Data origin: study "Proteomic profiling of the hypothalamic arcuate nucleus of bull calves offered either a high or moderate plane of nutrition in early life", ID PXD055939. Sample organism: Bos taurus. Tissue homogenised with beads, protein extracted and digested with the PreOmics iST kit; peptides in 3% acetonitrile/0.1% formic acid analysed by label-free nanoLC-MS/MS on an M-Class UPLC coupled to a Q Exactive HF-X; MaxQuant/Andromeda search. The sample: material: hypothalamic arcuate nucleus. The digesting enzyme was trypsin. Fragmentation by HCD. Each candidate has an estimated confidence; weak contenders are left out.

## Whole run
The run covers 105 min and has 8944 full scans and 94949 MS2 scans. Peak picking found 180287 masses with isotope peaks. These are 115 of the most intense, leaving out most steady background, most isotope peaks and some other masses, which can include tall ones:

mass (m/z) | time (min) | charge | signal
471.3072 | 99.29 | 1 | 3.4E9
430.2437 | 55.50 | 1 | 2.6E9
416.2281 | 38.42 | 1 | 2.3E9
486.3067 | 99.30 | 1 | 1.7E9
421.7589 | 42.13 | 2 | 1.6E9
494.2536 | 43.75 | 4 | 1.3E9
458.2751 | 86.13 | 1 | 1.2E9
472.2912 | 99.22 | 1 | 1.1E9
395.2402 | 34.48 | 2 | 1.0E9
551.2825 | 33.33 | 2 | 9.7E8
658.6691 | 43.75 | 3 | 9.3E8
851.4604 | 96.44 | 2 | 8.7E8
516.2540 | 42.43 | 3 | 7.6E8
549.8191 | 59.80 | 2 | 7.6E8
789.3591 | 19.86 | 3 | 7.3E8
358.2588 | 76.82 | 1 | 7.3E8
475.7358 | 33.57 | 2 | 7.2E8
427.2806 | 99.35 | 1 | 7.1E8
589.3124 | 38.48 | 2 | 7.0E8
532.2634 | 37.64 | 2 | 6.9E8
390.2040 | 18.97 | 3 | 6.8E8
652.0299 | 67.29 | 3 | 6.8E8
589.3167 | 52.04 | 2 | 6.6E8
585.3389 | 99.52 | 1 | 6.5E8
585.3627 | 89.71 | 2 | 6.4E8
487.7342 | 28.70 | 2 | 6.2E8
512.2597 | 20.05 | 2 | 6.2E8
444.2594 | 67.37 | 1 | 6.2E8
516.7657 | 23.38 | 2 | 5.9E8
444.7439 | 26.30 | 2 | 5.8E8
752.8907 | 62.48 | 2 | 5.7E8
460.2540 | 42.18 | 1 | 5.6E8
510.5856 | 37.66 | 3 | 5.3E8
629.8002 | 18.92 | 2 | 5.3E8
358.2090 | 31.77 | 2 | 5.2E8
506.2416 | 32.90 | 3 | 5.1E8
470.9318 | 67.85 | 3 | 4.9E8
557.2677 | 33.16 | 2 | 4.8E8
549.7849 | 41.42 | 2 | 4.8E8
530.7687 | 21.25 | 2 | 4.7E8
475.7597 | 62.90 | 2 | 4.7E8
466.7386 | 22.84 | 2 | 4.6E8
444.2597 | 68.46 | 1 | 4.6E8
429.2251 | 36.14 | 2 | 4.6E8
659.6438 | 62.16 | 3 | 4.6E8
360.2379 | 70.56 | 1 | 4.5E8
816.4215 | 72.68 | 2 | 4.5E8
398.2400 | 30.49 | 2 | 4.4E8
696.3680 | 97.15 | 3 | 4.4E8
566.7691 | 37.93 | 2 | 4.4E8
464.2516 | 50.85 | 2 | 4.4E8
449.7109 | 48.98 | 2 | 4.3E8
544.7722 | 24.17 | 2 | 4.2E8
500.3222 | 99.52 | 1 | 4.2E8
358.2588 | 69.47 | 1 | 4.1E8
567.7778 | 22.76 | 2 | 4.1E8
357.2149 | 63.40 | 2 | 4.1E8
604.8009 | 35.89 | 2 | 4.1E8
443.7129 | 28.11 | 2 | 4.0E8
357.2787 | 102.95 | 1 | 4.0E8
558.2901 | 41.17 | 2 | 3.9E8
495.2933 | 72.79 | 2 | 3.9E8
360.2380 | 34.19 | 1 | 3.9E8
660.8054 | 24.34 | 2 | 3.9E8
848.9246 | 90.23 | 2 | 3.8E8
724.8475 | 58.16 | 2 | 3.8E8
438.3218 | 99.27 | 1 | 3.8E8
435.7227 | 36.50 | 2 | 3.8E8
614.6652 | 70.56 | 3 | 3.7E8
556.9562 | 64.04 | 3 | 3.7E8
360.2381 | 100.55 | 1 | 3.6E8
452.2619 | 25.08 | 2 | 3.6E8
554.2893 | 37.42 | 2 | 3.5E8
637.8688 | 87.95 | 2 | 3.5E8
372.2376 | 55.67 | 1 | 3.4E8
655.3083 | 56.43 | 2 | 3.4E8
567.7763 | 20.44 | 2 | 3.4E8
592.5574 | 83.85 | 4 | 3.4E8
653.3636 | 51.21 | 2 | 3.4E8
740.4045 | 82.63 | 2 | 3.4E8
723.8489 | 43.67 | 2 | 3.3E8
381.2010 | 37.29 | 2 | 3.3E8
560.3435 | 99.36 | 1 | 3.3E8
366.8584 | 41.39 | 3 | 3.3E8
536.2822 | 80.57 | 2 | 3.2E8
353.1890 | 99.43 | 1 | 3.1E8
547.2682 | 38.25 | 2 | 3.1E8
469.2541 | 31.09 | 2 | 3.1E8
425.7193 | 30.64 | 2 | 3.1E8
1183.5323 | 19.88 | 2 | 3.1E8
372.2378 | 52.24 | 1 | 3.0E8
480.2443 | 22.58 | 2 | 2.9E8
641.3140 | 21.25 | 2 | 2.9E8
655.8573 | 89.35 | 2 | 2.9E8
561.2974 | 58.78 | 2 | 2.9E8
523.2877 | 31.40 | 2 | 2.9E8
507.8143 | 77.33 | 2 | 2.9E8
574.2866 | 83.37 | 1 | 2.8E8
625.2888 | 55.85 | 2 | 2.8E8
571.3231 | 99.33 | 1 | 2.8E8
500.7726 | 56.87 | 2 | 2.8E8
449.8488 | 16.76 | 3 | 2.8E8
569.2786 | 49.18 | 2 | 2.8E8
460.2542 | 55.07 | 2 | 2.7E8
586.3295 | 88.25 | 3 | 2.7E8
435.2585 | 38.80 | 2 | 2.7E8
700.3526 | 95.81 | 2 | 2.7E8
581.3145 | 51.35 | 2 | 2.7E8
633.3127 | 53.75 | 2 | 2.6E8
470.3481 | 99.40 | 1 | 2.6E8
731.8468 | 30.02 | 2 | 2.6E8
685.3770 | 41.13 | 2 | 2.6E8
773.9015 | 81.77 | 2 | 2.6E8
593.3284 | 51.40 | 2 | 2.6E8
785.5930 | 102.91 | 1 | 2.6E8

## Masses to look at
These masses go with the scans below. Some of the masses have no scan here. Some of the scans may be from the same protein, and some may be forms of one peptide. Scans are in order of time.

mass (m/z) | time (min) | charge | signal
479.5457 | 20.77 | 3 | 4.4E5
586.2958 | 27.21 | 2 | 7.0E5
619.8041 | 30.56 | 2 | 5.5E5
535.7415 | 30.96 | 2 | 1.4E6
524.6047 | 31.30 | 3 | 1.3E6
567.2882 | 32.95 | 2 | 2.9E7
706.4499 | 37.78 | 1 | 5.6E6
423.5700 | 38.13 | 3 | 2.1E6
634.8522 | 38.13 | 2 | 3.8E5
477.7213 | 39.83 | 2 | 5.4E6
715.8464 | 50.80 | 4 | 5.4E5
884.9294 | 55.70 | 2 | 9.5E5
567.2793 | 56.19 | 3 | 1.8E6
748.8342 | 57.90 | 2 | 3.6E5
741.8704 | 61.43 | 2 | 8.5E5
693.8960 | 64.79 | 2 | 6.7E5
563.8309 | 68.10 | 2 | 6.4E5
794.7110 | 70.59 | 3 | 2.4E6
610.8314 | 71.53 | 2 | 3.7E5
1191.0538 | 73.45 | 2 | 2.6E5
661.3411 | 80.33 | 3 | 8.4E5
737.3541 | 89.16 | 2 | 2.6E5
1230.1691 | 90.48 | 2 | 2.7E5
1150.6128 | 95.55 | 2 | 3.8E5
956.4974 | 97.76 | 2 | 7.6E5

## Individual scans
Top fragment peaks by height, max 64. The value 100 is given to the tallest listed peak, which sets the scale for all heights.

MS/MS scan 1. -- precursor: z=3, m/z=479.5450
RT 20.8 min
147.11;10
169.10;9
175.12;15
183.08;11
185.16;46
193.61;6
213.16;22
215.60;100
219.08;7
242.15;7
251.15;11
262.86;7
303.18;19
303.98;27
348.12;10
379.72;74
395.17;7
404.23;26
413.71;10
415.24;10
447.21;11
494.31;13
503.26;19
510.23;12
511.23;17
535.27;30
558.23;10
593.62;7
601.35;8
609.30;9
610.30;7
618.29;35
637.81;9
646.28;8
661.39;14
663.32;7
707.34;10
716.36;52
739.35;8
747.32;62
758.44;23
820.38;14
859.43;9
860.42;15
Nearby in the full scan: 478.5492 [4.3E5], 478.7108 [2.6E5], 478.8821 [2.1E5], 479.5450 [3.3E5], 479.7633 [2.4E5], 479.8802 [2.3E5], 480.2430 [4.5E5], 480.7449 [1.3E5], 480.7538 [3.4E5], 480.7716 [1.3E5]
Call: AADHYSEQMTQR (0.90)
Source protein: Guanylate binding protein family member 6 (LOC513659, F1N1I1)
Fragment ions: y1 at 175.12, y3-H2O 2+ at 193.61, y2 at 303.18, b4 at 395.17, y3 at 404.23, y4 at 535.27, b5 at 558.23, y5 at 663.32

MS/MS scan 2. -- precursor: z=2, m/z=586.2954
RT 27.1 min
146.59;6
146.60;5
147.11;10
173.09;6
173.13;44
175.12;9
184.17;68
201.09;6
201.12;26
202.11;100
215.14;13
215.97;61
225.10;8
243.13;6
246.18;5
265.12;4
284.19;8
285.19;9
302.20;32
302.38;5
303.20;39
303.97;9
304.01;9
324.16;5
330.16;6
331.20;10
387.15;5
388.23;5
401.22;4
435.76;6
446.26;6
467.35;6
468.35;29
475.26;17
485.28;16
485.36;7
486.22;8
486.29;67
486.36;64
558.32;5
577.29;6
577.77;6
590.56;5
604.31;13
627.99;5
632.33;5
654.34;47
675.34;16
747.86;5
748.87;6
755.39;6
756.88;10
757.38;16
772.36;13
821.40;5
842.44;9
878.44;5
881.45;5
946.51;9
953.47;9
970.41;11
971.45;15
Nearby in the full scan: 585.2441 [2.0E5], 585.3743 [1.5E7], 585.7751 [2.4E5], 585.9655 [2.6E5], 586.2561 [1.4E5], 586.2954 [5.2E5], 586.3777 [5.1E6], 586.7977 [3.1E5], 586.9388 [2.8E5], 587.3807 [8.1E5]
Call: SLESTPPEPSK (0.99)
Source protein: Protein SON (SON, F1MYN8)
Fragment ions: y1 at 147.11, a2 at 173.13, b2 at 201.12, b3 at 330.16, y3 at 331.20, prec-H2O 2+ at 577.29, y6 at 654.34, y7 at 755.39, y9-H2O at 953.47, y9 at 971.45
Probable second peptide in the scan: LEQARGPEAQAESAAAR [z=3] - y1 at 175.12, b2 at 243.13, y4 at 388.23, y5 at 475.26, y6 at 604.31, y7 at 675.34

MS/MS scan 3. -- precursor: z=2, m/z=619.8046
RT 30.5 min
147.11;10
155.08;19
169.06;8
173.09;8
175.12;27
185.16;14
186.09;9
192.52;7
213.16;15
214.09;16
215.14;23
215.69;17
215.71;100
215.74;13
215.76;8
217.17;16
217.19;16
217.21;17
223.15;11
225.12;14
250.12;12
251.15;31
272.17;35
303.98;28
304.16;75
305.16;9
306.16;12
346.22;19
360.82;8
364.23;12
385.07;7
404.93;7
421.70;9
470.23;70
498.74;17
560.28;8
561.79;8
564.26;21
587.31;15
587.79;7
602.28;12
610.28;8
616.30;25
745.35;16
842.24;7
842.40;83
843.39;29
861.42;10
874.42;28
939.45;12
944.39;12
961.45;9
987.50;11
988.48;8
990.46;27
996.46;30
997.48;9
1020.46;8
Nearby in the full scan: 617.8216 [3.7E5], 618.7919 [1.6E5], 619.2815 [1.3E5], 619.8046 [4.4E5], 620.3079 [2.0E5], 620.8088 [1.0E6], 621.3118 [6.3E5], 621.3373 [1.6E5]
Call: ELGPPESQEPR (0.99)
Source protein: Integrin alpha-7 (ITGA7, E1BGA0)
Fragment ions: y1 at 175.12, a2 at 215.14, b2-H2O at 225.12, y2 at 272.17, y7 2+ at 421.70, y8 2+ at 470.23, y9 2+ at 498.74, y5 at 616.30, y6 at 745.35, y7 at 842.40, y8 at 939.45, y9 at 996.46

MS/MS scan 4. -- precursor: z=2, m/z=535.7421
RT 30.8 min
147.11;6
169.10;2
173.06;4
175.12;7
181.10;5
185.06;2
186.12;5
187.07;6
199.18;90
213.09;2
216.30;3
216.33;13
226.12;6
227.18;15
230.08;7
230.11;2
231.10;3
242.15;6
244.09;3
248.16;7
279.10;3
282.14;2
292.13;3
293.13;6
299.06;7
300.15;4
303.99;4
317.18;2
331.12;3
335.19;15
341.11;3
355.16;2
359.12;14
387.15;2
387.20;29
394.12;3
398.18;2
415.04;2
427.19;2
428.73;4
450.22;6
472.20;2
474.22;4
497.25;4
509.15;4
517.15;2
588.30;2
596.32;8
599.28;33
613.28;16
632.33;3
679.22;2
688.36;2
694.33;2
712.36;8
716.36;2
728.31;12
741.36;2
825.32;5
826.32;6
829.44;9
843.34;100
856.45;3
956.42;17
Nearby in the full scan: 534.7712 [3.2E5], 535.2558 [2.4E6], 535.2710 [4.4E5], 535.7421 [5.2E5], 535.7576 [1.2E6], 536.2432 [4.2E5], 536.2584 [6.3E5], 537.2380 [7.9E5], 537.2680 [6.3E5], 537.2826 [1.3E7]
Call: DGGELPDPDR (0.99)
Source protein: Cell adhesion molecule 2 (CADM2, F1MEW6)
Fragment ions: b2 at 173.06, y1 at 175.12, b3 at 230.08, a4 at 331.12, b4-H2O at 341.11, b4 at 359.12, y3 at 387.20, b5 at 472.20, y5 at 599.28, y6 at 712.36
Probable second peptide in the scan: LIDDYDSTK [z=2] - y1 at 147.11, b2 at 227.18, y2 at 248.16, y3 at 335.19, y4 at 450.22, y5 at 613.28, y6 at 728.31, y7 at 843.34, y8 at 956.42

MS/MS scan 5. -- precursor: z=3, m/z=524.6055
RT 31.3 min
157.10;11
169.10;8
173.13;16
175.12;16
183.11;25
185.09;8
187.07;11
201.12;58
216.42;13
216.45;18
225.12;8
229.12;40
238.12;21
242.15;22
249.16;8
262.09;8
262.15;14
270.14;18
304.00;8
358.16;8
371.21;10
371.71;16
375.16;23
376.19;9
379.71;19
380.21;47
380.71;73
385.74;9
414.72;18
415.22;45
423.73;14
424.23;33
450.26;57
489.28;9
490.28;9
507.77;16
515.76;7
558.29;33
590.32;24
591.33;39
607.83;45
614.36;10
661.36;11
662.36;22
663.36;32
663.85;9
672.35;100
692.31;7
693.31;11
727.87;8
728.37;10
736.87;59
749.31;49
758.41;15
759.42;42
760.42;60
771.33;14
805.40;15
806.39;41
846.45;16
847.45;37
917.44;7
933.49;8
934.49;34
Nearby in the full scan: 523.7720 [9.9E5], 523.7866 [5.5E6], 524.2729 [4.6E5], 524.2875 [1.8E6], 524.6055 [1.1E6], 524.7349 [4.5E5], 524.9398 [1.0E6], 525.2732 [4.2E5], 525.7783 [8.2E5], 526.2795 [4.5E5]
Call: VEEVTDERPQTIR (0.99)
Source protein: Apoptotic chromatin condensation inducer 1 (ACIN1, A0ABI0NNR2)
Fragment ions: y1 at 175.12, a2 at 201.12, b2 at 229.12, b3 at 358.16, y6 2+ at 385.74, y7 2+ at 450.26, y8 2+ at 507.77, y9 2+ at 558.29, y10 2+ at 607.83, y5 at 614.36, y11 2+ at 672.35, y12-H2O 2+ at 727.87, y12 2+ at 736.87
Probable second peptide in the scan: LSSPATLNSR [z=2] - y2 at 262.15, y3 at 376.19, y4 at 489.28, y5 at 590.32, y6 at 661.36, y7 at 758.41

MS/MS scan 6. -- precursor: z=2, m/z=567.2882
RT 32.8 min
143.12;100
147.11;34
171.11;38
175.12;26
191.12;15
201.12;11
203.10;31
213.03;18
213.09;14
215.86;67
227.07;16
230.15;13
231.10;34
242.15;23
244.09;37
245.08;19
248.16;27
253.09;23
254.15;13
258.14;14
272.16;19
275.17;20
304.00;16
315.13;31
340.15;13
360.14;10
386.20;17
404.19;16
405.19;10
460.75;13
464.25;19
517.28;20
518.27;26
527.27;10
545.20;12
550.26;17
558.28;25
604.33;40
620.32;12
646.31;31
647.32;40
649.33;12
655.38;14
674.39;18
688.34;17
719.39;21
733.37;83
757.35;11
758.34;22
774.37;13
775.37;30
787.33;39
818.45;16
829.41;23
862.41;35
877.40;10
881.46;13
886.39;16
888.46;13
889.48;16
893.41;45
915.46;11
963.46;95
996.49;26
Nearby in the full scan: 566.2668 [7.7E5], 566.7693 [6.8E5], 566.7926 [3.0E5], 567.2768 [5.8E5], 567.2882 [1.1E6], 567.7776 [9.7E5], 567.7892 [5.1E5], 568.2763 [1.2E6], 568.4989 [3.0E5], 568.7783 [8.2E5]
Call: GITEESLEQK (0.99)
Source protein: Apoptotic chromatin condensation inducer 1 (ACIN1, A0ABI0NNR2)
Fragment ions: a2 at 143.12, y1 at 147.11, b2 at 171.11, b3-H2O at 254.15, y2-NH3 at 258.14, b3 at 272.16, y2 at 275.17, TEE internal at 360.14, y3-H2O at 386.20, prec-H2O 2+ at 558.28, y5 at 604.33, y6 at 733.37, y7 at 862.41, y8 at 963.46

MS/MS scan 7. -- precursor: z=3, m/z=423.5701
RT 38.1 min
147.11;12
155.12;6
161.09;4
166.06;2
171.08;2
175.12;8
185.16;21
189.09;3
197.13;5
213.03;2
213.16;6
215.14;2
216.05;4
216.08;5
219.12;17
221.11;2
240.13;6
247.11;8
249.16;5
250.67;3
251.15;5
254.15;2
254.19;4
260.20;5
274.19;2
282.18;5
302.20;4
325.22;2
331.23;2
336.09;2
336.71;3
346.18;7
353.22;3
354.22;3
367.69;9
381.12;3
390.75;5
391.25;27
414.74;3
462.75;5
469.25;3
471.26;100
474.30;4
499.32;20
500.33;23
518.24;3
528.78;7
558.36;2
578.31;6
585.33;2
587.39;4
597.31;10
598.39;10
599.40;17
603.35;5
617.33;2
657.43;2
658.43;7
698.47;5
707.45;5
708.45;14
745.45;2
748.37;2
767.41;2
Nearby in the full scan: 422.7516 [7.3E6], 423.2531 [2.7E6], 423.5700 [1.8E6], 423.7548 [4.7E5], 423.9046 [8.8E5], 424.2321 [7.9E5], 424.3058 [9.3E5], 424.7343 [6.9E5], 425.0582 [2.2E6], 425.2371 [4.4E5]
Call: LVDPGDREVLR (0.99)
Source protein: Phospholipid scramblase (PLSCR3, Q1RMW0)
Fragment ions: y1 at 175.12, a2 at 185.16, b2 at 213.16, y5 2+ at 336.71, y8-NH3 2+ at 462.75, y8 2+ at 471.26, y9 2+ at 528.78, y10 2+ at 578.31
Probable second peptide in the scan: M(+15.99)VVPAALK [z=2] - y1 at 147.11, b2 at 247.11, y2 at 260.20, y3 at 331.23, b3 at 346.18, y5 at 499.32, y6 at 598.39

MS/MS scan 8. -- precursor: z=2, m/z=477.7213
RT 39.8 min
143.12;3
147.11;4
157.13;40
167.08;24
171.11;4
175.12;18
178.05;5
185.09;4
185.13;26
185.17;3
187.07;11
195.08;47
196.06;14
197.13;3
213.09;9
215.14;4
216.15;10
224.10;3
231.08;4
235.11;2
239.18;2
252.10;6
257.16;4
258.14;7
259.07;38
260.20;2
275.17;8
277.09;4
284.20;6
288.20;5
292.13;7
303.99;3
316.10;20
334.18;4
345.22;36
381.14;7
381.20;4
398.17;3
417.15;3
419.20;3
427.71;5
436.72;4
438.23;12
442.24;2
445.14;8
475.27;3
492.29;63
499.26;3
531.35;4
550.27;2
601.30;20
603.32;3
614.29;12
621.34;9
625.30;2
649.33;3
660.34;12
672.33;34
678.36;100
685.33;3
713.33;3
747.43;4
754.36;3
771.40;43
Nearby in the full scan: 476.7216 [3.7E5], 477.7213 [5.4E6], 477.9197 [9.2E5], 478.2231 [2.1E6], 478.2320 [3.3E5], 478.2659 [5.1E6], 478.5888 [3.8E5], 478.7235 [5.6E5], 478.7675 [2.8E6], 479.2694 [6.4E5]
Call: EM(+15.99)GEFGLR (0.99)
Source protein: Aldehyde dehydrogenase 1 family member A2 (ALDH1A2, G3X6U1)
Fragment ions: GL-CO internal at 143.12, GL internal at 171.11, y1 at 175.12, GE internal at 187.07, b2-CH4SO at 213.09, b2-H2O at 259.07, b2 at 277.09, y2 at 288.20, b3-H2O at 316.10, y3 at 345.22, b4-H2O at 445.14, y4-NH3 at 475.27, y4 at 492.29, y5-H2O at 603.32, y5 at 621.34, y6-H2O at 660.34, y6 at 678.36
Probable second peptide in the scan: RDVAGDASESALLK [z=3] - y1 at 147.11, y2 at 260.20, b4 at 442.24, b5 at 499.26, y5 at 531.35, b6 at 614.29, b7 at 685.33, y7 at 747.43

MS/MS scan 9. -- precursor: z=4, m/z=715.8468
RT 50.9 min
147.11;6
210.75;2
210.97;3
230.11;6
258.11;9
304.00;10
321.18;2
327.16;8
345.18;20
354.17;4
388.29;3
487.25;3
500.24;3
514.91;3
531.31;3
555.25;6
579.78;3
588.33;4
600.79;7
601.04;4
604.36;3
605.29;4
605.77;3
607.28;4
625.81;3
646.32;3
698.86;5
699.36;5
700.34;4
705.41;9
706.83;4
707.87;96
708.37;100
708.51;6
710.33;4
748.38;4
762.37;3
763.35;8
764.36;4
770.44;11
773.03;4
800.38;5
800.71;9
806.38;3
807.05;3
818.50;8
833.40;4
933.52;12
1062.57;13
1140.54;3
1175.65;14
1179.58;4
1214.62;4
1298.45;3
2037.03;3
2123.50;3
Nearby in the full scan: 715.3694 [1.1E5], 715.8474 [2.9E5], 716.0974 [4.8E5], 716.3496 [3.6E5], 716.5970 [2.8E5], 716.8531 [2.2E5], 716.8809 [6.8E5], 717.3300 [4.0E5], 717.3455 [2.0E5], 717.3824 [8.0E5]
Call: REGPDAHPILAGDGHPELGSDGHTVPGTA (0.90)
Source protein: Integrin alpha-7 (ITGA7, E1BGA0)
Fragment ions: y3-H2O at 230.11, y4-H2O at 327.16, y4 at 345.18, b9 2+ at 487.25, b5 at 555.25, b15 2+ at 762.37, b7 at 763.35, b24 3+ at 806.38, b12 at 1214.62

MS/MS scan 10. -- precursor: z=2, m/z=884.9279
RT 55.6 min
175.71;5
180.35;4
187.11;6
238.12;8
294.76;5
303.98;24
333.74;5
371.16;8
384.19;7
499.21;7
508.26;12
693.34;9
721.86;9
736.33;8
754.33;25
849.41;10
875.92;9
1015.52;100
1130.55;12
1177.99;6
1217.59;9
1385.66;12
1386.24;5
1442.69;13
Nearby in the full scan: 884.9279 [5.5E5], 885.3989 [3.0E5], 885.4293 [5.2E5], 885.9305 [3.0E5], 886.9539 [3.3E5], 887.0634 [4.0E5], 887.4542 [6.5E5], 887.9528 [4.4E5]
Call: APSAGPASDPPVSEFSPR (0.90)
Source protein: Sulfhydryl oxidase (GFER, E1BF52)
Fragment ions: VS internal at 187.11, b3-H2O at 238.12, PASD internal at 371.16, b5 at 384.19, y9 2+ at 508.26, y13 2+ at 693.34, y14 2+ at 721.86, b9-H2O at 736.33, b9 at 754.33, y17 2+ at 849.41, prec-H2O 2+ at 875.92, y9 at 1015.52, y10 at 1130.55, y11 at 1217.59, y13 at 1385.66, y14 at 1442.69

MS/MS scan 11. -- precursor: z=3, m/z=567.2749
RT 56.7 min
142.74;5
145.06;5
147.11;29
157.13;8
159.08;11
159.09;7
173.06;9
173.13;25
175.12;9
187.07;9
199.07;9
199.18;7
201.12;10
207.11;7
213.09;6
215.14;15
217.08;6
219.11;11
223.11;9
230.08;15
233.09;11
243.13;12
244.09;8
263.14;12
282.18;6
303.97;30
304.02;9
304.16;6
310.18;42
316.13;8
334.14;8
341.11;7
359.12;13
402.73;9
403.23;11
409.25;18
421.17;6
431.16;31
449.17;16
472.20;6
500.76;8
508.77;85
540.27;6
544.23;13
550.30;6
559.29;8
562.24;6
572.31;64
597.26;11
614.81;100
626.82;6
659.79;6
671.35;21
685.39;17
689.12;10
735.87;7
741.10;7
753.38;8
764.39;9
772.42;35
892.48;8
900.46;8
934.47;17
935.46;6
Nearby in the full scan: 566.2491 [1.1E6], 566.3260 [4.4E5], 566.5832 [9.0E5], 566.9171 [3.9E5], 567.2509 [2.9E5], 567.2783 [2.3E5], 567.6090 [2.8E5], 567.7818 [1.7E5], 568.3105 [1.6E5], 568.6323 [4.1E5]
Against scan 4, the neutral mass is about 629.33 Da heavier. The peaks in common include that scan's b2, b3, b4, b5 and y1.
Call: DGGELPDPDRMVVSGR (0.90)
Source protein: Cell adhesion molecule 2 (CADM2, F1MEW6)
Fragment ions: a2 at 145.06, b2 at 173.06, y1 at 175.12, b3 at 230.08, GGE internal at 244.09, b4-H2O at 341.11, b4 at 359.12, y7 2+ at 402.73, b5 at 472.20, y9 2+ at 508.77, y11 2+ at 614.81, y12 2+ at 671.35, y13 2+ at 735.87, y14 2+ at 764.39

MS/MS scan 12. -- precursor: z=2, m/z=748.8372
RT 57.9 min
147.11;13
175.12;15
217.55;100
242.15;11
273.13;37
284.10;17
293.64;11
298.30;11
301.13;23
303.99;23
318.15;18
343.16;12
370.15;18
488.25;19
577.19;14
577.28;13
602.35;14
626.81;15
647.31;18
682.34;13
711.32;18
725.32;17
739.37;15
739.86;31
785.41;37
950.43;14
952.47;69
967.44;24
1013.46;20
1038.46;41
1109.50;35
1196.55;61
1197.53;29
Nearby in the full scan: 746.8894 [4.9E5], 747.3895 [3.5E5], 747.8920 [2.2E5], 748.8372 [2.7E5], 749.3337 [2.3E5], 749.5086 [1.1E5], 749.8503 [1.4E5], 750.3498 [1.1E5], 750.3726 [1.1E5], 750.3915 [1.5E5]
Call: NWSAAGNAFC(+57.02)Q(+0.98)AAK (0.45); or NWSAAGN(+0.98)AFC(+57.02)QAAK (0.35)
Source protein: Beta-soluble NSF attachment protein (NAPB, P81126), if the peptide is right
Fragment ions, assuming the first: y1 at 147.11, a2 at 273.13, b2-NH3 at 284.10, b2 at 301.13, b3-H2O at 370.15, y6 at 725.32, y9 at 967.44, y10 at 1038.46, y11 at 1109.50, y12 at 1196.55

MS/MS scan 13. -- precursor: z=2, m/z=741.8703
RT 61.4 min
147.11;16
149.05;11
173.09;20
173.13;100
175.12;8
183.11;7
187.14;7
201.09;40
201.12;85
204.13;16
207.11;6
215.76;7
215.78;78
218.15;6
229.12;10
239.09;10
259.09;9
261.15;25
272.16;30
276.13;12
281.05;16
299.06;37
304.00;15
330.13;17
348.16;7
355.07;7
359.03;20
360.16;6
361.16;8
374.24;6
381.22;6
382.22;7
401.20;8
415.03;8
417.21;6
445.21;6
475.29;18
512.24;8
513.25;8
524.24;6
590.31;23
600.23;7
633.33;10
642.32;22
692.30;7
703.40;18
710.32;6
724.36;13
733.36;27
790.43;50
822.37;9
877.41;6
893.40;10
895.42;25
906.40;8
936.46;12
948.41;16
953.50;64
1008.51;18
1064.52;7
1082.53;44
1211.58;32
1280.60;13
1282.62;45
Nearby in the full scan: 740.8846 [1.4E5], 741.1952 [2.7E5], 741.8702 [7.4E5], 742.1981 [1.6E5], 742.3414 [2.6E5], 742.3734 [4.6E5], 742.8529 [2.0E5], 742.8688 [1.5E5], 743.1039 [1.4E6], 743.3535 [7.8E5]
Call: SLAEEYSLDTINK (0.99)
Source protein: NEDD8-activating enzyme E1 regulatory subunit (NAE1, E1B8X4)
Fragment ions: y1 at 147.11, a2 at 173.13, b2-H2O at 183.11, b2 at 201.12, LD internal at 229.12, EE internal at 259.09, y2 at 261.15, b3 at 272.16, AEE internal at 330.13, y3 at 374.24, b4 at 401.20, y4 at 475.29, b5-H2O at 512.24, y5 at 590.31, y6 at 703.40, prec-NH3 2+ at 733.36, y7 at 790.43, y8-NH3 at 936.46, y8 at 953.50, y9-H2O at 1064.52, y9 at 1082.53, y10 at 1211.58, y11 at 1282.62
Probable second peptide in the scan: EAFQLFDRTGDGK [z=2] - b2 at 201.09, y2 at 204.13, b3 at 348.16, y6 at 633.33, y8 at 895.42, y9 at 1008.51, b11 at 1280.60

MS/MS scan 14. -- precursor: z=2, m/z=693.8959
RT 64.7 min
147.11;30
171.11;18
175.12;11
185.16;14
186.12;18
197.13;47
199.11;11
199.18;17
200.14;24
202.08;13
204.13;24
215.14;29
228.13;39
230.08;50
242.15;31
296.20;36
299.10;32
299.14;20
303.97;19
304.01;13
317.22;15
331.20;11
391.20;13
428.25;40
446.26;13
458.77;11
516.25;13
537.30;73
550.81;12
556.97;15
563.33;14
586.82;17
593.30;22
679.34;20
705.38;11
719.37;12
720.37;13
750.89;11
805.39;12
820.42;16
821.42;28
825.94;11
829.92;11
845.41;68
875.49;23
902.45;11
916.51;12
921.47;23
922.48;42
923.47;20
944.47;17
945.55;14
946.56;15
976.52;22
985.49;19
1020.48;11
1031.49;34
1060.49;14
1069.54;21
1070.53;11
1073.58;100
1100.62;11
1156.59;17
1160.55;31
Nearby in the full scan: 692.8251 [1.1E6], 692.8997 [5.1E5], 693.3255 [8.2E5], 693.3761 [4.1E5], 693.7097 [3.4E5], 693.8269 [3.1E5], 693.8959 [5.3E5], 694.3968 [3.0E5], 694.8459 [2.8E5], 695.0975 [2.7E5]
Call: LTVPTGLSVTSPSK (0.99)
Source protein: Anion exchange protein (SLC4A3, E1BKK3)
Fragment ions: y1 at 147.11, b2-H2O at 197.13, b2 at 215.14, b3-H2O at 296.20, y3 at 331.20, y11 2+ at 537.30, y12 2+ at 586.82, y7 at 705.38, y9 at 875.49, y10 at 976.52, y11 at 1073.58
Probable second peptide in the scan: NDSFTTC(+57.02)IELGK [z=2] - y2 at 204.13, b2 at 230.08, y3 at 317.22, y4 at 446.26, y6 at 719.37, y7 at 820.42, y8 at 921.47

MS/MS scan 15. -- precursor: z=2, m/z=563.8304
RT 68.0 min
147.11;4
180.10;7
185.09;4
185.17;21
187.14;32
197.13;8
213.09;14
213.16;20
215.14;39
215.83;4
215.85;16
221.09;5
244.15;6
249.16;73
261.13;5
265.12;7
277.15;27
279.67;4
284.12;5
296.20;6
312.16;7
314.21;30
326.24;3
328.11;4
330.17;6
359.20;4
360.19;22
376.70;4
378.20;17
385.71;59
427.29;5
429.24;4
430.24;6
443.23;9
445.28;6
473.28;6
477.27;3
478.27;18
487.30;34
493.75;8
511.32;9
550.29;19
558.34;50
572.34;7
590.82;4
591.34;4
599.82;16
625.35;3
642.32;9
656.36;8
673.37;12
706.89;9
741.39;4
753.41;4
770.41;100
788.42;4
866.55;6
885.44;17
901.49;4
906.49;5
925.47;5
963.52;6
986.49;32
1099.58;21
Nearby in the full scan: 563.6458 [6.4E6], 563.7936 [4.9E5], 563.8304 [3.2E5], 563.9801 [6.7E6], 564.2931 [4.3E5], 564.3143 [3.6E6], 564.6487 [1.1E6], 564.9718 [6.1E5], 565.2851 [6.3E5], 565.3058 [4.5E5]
Call: IM(+15.99)LLEPPVAK (0.90)
Source protein: Protein SON (SON, F1MYN8)
Fragment ions: y1 at 147.11, b2-CH4SO at 197.13, b2 at 261.13, b4 at 487.30, y5 at 511.32
Probable second peptide in the scan: LYTLVLTDPDAPSRK [z=3] - b2 at 277.15, b3 at 378.20, y5 at 558.34, y6 at 673.37, y7 at 770.41, y8 at 885.44, y9 at 986.49, y10 at 1099.58

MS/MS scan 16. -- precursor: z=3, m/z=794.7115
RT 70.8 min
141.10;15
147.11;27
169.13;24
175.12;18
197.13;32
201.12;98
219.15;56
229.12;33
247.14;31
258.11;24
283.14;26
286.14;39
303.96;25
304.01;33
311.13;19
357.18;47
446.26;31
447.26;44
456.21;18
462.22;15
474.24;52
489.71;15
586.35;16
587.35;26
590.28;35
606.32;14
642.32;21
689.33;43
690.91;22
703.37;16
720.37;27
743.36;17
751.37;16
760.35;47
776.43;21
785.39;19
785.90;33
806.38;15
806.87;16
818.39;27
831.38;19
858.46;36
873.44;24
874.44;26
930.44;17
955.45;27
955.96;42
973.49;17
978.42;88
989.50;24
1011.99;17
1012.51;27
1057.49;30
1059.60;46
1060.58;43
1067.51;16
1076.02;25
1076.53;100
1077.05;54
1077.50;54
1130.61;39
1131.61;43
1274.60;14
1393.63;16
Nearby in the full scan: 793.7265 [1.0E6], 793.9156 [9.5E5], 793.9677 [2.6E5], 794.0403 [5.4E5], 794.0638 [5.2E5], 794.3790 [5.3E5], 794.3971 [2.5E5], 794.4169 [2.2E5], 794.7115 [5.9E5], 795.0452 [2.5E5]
Call: VFPVYNPATGEQVC(+57.02)EVQEADK at M+2 (0.99)
Source protein: Aldehyde dehydrogenase 1 family member A2 (ALDH1A2, G3X6U1)
Fragment ions: y1 at 147.11, a2 at 219.15, b2 at 247.14, NPA internal at 283.14, EQV internal at 357.18, PATGE internal at 456.21, y4 at 462.22, PVYN internal at 474.24, y8 2+ at 489.71, y5 at 590.28, b5 at 606.32, PVYNPA internal at 642.32, y6 at 689.33, b6 at 720.37, y7 at 818.39, y8 at 978.42, b9 at 989.50, y19 2+ at 1067.51, y9 at 1077.50

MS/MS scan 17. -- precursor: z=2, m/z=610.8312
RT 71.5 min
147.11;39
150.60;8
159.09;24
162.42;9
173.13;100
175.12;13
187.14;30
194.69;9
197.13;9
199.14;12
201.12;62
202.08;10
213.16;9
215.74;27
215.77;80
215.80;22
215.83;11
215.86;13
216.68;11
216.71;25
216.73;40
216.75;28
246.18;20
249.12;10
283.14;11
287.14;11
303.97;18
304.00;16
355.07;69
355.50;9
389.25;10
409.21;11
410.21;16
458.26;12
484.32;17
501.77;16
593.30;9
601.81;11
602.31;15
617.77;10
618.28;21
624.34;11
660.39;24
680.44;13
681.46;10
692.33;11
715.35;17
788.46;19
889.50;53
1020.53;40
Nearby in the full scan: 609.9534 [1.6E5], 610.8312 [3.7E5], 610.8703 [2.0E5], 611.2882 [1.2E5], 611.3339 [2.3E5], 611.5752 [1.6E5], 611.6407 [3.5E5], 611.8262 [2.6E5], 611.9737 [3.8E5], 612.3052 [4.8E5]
Call: SLMTQTLEAVK (0.99)
Source protein: Small ribosomal subunit protein uS7m (MRPS7, Q3T040)
Fragment ions: y1 at 147.11, a2 at 173.13, b2 at 201.12, y2 at 246.18, y9-H2O 2+ at 501.77, y6 at 660.39, y7 at 788.46, y8 at 889.50, y9 at 1020.53

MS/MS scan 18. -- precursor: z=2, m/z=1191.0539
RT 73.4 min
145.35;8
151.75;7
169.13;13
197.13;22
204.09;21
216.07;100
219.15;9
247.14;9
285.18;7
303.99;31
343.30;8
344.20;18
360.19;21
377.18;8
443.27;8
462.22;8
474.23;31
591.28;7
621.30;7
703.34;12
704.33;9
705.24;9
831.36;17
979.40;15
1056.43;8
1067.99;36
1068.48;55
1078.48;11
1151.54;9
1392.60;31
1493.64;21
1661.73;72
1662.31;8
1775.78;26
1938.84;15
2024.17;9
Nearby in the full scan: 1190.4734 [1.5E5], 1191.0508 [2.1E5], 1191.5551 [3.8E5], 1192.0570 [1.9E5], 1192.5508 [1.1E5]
Call: VFPVYNPATGEQVC(+57.02)EVQ(+0.98)EADK (0.95)
Source protein: Aldehyde dehydrogenase 1 family member A2 (ALDH1A2, G3X6U1)
Fragment ions: PV-CO internal at 169.13, PV internal at 197.13, a2 at 219.15, b2 at 247.14, b3 at 344.20, PVY internal at 360.19, b4 at 443.27, y4 at 462.22, PVYN internal at 474.23, b6-NH3 at 703.34, y15 2+ at 831.36, y8 at 979.40, y19 2+ at 1067.99, y19 2+ M+1 at 1068.48, y9 at 1078.48, y12 at 1392.60, y13 at 1493.64, y15 at 1661.73, y16 at 1775.78, y17 at 1938.84

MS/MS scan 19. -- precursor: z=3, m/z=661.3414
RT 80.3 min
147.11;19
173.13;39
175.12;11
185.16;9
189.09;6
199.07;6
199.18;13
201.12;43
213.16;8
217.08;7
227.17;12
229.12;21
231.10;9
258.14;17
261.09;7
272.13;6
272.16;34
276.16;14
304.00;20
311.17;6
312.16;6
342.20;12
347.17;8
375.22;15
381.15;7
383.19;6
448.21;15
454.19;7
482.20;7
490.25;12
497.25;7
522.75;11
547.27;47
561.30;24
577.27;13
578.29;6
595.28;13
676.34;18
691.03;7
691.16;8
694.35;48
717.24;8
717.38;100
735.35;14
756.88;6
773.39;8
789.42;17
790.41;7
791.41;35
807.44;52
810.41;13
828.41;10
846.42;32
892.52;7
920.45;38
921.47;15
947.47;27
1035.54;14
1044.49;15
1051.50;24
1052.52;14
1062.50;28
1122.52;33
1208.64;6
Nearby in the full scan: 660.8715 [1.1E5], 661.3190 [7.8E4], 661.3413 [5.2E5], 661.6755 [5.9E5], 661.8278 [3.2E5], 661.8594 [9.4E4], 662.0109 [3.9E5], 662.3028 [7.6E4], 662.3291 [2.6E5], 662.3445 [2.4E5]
Call: ENHTLVLLDTEGLGDVEK (0.99)
Source protein: Guanylate binding protein family member 6 (LOC513659, F1N1I1)
Fragment ions: y1 at 147.11, LV-CO internal at 185.16, DT-CO internal at 189.09, DT-H2O internal at 199.07, LL-CO internal at 199.18, LD-CO internal at 201.12, LV internal at 213.16, DT internal at 217.08, LL internal at 227.17, LD internal at 229.12, TE internal at 231.10, y2-H2O at 258.14, y2 at 276.16, LLD internal at 342.20, y3 at 375.22, b3 at 381.15, b4 at 482.20, y4 at 490.25, y10-H2O 2+ at 522.75, y5 at 547.27, b5-H2O at 577.27, b5 at 595.28, b6-H2O at 676.34, b6 at 694.35, y7 at 717.38, b7-H2O at 789.42, b7-NH3 at 790.41, b7 at 807.44, y8-H2O at 828.41, y8 at 846.42, y9 at 947.47, b9 at 1035.54, y10-H2O at 1044.49, y10 at 1062.50

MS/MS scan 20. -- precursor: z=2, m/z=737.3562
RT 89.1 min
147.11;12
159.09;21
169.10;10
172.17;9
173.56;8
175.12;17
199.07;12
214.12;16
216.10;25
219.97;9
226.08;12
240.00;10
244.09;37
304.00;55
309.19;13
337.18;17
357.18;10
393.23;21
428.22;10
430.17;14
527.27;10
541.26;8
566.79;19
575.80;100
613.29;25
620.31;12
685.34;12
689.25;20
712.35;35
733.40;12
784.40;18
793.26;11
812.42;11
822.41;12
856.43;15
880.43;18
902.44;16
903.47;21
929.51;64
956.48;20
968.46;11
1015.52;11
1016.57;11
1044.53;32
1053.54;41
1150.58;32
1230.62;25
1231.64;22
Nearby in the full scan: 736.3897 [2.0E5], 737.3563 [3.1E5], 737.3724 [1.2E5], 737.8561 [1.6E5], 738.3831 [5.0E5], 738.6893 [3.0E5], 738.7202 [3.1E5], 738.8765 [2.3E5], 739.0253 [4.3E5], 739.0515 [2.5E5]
Call: NEWDPVISWAEK (0.99)
Source protein: ATP synthase mitochondrial F1 complex assembly factor 2 (ATPAF2, Q1LZ96)
Fragment ions: y1 at 147.11, W immonium at 159.09, a2 at 216.10, b2-H2O at 226.08, b2 at 244.09, b3 at 430.17, y5 at 620.31, y6 at 733.40, y8 at 929.51, y9 at 1044.53, y10 at 1230.62

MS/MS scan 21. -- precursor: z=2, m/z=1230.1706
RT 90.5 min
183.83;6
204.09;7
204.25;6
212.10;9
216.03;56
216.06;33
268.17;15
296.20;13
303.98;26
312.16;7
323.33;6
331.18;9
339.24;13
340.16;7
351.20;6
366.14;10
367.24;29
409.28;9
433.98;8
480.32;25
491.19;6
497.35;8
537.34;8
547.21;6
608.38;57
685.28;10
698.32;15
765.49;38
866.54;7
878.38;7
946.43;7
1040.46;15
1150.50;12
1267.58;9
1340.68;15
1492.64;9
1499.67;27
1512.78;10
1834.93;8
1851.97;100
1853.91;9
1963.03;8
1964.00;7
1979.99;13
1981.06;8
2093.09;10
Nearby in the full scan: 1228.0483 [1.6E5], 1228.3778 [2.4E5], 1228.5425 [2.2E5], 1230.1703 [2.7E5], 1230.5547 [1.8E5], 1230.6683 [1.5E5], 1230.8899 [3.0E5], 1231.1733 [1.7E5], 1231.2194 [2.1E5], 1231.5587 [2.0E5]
Call: APVVLQPELTASEEETPPPLLTK (0.90)
Source protein: Apoptotic chromatin condensation inducer 1 (ACIN1, A0ABI0NNR2)
Fragment ions: b3 at 268.17, PVV internal at 296.20, a4 at 339.24, b4 at 367.24, PVVL internal at 409.28, b5 at 480.32, PVVLQ internal at 537.34, b6 at 608.38, y7 at 765.49, y8 at 866.54, y12 at 1340.68, y14 at 1512.78, y17-NH3 at 1834.93, y17 at 1851.97, y18 at 1979.99, y19 at 2093.09

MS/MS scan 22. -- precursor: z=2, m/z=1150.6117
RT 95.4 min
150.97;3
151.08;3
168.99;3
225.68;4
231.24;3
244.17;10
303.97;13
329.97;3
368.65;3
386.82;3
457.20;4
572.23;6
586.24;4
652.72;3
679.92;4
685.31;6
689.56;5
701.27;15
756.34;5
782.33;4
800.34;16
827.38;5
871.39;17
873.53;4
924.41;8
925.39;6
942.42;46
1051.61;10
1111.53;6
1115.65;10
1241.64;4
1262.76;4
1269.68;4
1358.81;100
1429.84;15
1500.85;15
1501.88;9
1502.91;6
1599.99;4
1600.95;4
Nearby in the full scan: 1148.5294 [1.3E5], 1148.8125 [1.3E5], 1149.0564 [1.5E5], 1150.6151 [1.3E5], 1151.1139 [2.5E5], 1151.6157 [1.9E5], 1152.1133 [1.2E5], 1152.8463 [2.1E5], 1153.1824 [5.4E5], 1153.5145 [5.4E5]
Call: DPSSGQEVAAPPLPQLQVLEPK (0.90)
Source protein: Apoptotic chromatin condensation inducer 1 (ACIN1, A0ABI0NNR2)
Fragment ions: y2 at 244.17, PSSGQ internal at 457.20, b6 at 572.23, y12 2+ at 679.92, b7 at 701.27, b8-H2O at 782.33, b8 at 800.34, b9 at 871.39, b10-H2O at 924.41, b10-NH3 at 925.39, b10 at 942.42, y9 at 1051.61, y12 at 1358.81, y13 at 1429.84, y14 at 1500.85

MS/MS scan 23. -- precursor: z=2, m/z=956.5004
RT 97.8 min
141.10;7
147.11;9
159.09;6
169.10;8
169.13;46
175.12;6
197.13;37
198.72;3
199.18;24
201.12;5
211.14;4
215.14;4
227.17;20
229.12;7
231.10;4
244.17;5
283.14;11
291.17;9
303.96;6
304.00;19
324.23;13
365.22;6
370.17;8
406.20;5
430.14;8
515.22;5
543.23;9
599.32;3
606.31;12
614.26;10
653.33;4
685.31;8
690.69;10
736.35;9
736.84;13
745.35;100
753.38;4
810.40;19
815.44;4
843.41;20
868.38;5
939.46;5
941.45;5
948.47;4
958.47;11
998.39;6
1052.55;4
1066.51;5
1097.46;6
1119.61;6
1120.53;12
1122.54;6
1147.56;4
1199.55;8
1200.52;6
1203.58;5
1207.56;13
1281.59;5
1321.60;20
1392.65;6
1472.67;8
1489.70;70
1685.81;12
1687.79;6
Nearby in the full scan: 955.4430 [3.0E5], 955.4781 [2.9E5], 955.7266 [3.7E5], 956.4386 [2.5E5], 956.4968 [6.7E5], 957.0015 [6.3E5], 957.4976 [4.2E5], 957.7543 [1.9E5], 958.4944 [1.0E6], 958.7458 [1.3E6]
Call: LIPVPANSYFGFSIDSGK (0.99)
Source protein: Integrin alpha-7 (ITGA7, E1BGA0)
Fragment ions: PA-CO internal at 141.10, y1 at 147.11, PA internal at 169.10, PV-CO internal at 169.13, PV internal at 197.13, a2 at 199.18, SI internal at 201.12, IP internal at 211.14, b2 at 227.17, ID internal at 229.12, PAN internal at 283.14, y3 at 291.17, b3 at 324.23, PVPA internal at 365.22, PANS internal at 370.17, y4 at 406.20, y6 at 606.31, y7-NH3 at 736.35, y14-NH3 2+ at 736.84, y14 2+ at 745.35, y7 at 753.38, y8 at 810.40, y16 2+ at 843.41, y9-H2O at 939.46, y10 at 1120.53, y11 at 1207.56, y12 at 1321.60, y13 at 1392.65, y14-NH3 at 1472.67, y14 at 1489.70, y16 at 1685.81

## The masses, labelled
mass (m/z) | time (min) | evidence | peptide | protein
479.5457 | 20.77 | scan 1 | AADHYSEQMTQR | Guanylate binding protein family member 6 (F1N1I1)
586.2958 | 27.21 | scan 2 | SLESTPPEPSK | SON
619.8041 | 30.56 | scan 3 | ELGPPESQEPR | ITGA7
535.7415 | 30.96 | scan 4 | DGGELPDPDR | CADM2
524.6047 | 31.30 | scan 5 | VEEVTDERPQTIR | ACIN1
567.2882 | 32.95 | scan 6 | GITEESLEQK | ACIN1
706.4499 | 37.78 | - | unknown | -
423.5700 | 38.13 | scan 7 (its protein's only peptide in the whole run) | LVDPGDREVLR | PLSCR3 (rests on one peptide)
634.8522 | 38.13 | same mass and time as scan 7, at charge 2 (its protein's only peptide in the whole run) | LVDPGDREVLR | PLSCR3 (rests on one peptide)
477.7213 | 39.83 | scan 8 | EM(+15.99)GEFGLR | ALDH1A2
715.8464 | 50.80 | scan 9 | REGPDAHPILAGDGHPELGSDGHTVPGTA | ITGA7
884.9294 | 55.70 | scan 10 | APSAGPASDPPVSEFSPR | GFER
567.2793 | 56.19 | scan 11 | DGGELPDPDRMVVSGR | CADM2
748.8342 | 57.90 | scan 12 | NWSAAGNAFC(+57.02)Q(+0.98)AAK (only a guess) | NAPB, if the peptide is right
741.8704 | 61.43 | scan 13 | SLAEEYSLDTINK | NAE1
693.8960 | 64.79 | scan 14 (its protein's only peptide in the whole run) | LTVPTGLSVTSPSK | SLC4A3 (rests on one peptide)
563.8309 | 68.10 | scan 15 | IM(+15.99)LLEPPVAK | SON
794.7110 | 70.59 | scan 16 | VFPVYNPATGEQVC(+57.02)EVQEADK at M+2 | ALDH1A2
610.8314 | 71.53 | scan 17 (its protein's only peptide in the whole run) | SLMTQTLEAVK | MRPS7 (rests on one peptide)
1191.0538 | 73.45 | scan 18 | VFPVYNPATGEQVC(+57.02)EVQ(+0.98)EADK | ALDH1A2
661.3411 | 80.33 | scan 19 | ENHTLVLLDTEGLGDVEK | Guanylate binding protein family member 6 (F1N1I1)
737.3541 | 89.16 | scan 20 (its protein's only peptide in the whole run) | NEWDPVISWAEK | ATPAF2 (rests on one peptide)
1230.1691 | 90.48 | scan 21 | APVVLQPELTASEEETPPPLLTK | ACIN1
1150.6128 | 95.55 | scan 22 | DPSSGQEVAAPPLPQLQVLEPK | ACIN1
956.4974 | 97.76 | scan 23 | LIPVPANSYFGFSIDSGK | ITGA7

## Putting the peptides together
- Scans 1 and 19: 2 peptides of Guanylate binding protein family member 6 (LOC513659, F1N1I1). These scans cover residues 89-106 and 330-341 of its 628 residues.
- Scans 2 and 15: 2 peptides of Protein SON (SON, F1MYN8). These scans cover residues 276-296 of its 2422 residues.
- Scans 3, 9 and 23: 3 peptides of Integrin alpha-7 (ITGA7, E1BGA0). These scans cover residues 258-275, 922-932 and 1116-1144 of its 1144 residues.
- Scans 4 and 11: 2 peptides of Cell adhesion molecule 2 (CADM2, F1MEW6). These scans cover residues 266-281 of its 437 residues.
- Scans 5, 6, 21 and 22: 4 peptides of Apoptotic chromatin condensation inducer 1 (ACIN1, A0ABI0NNR2). These scans cover residues 316-328, 398-420, 540-549 and 667-688 of its 1334 residues.
- Scans 8, 16 and 18: 2 peptides of Aldehyde dehydrogenase 1 family member A2 (ALDH1A2, G3X6U1). These scans cover residues 54-74 and 494-501 of its 518 residues.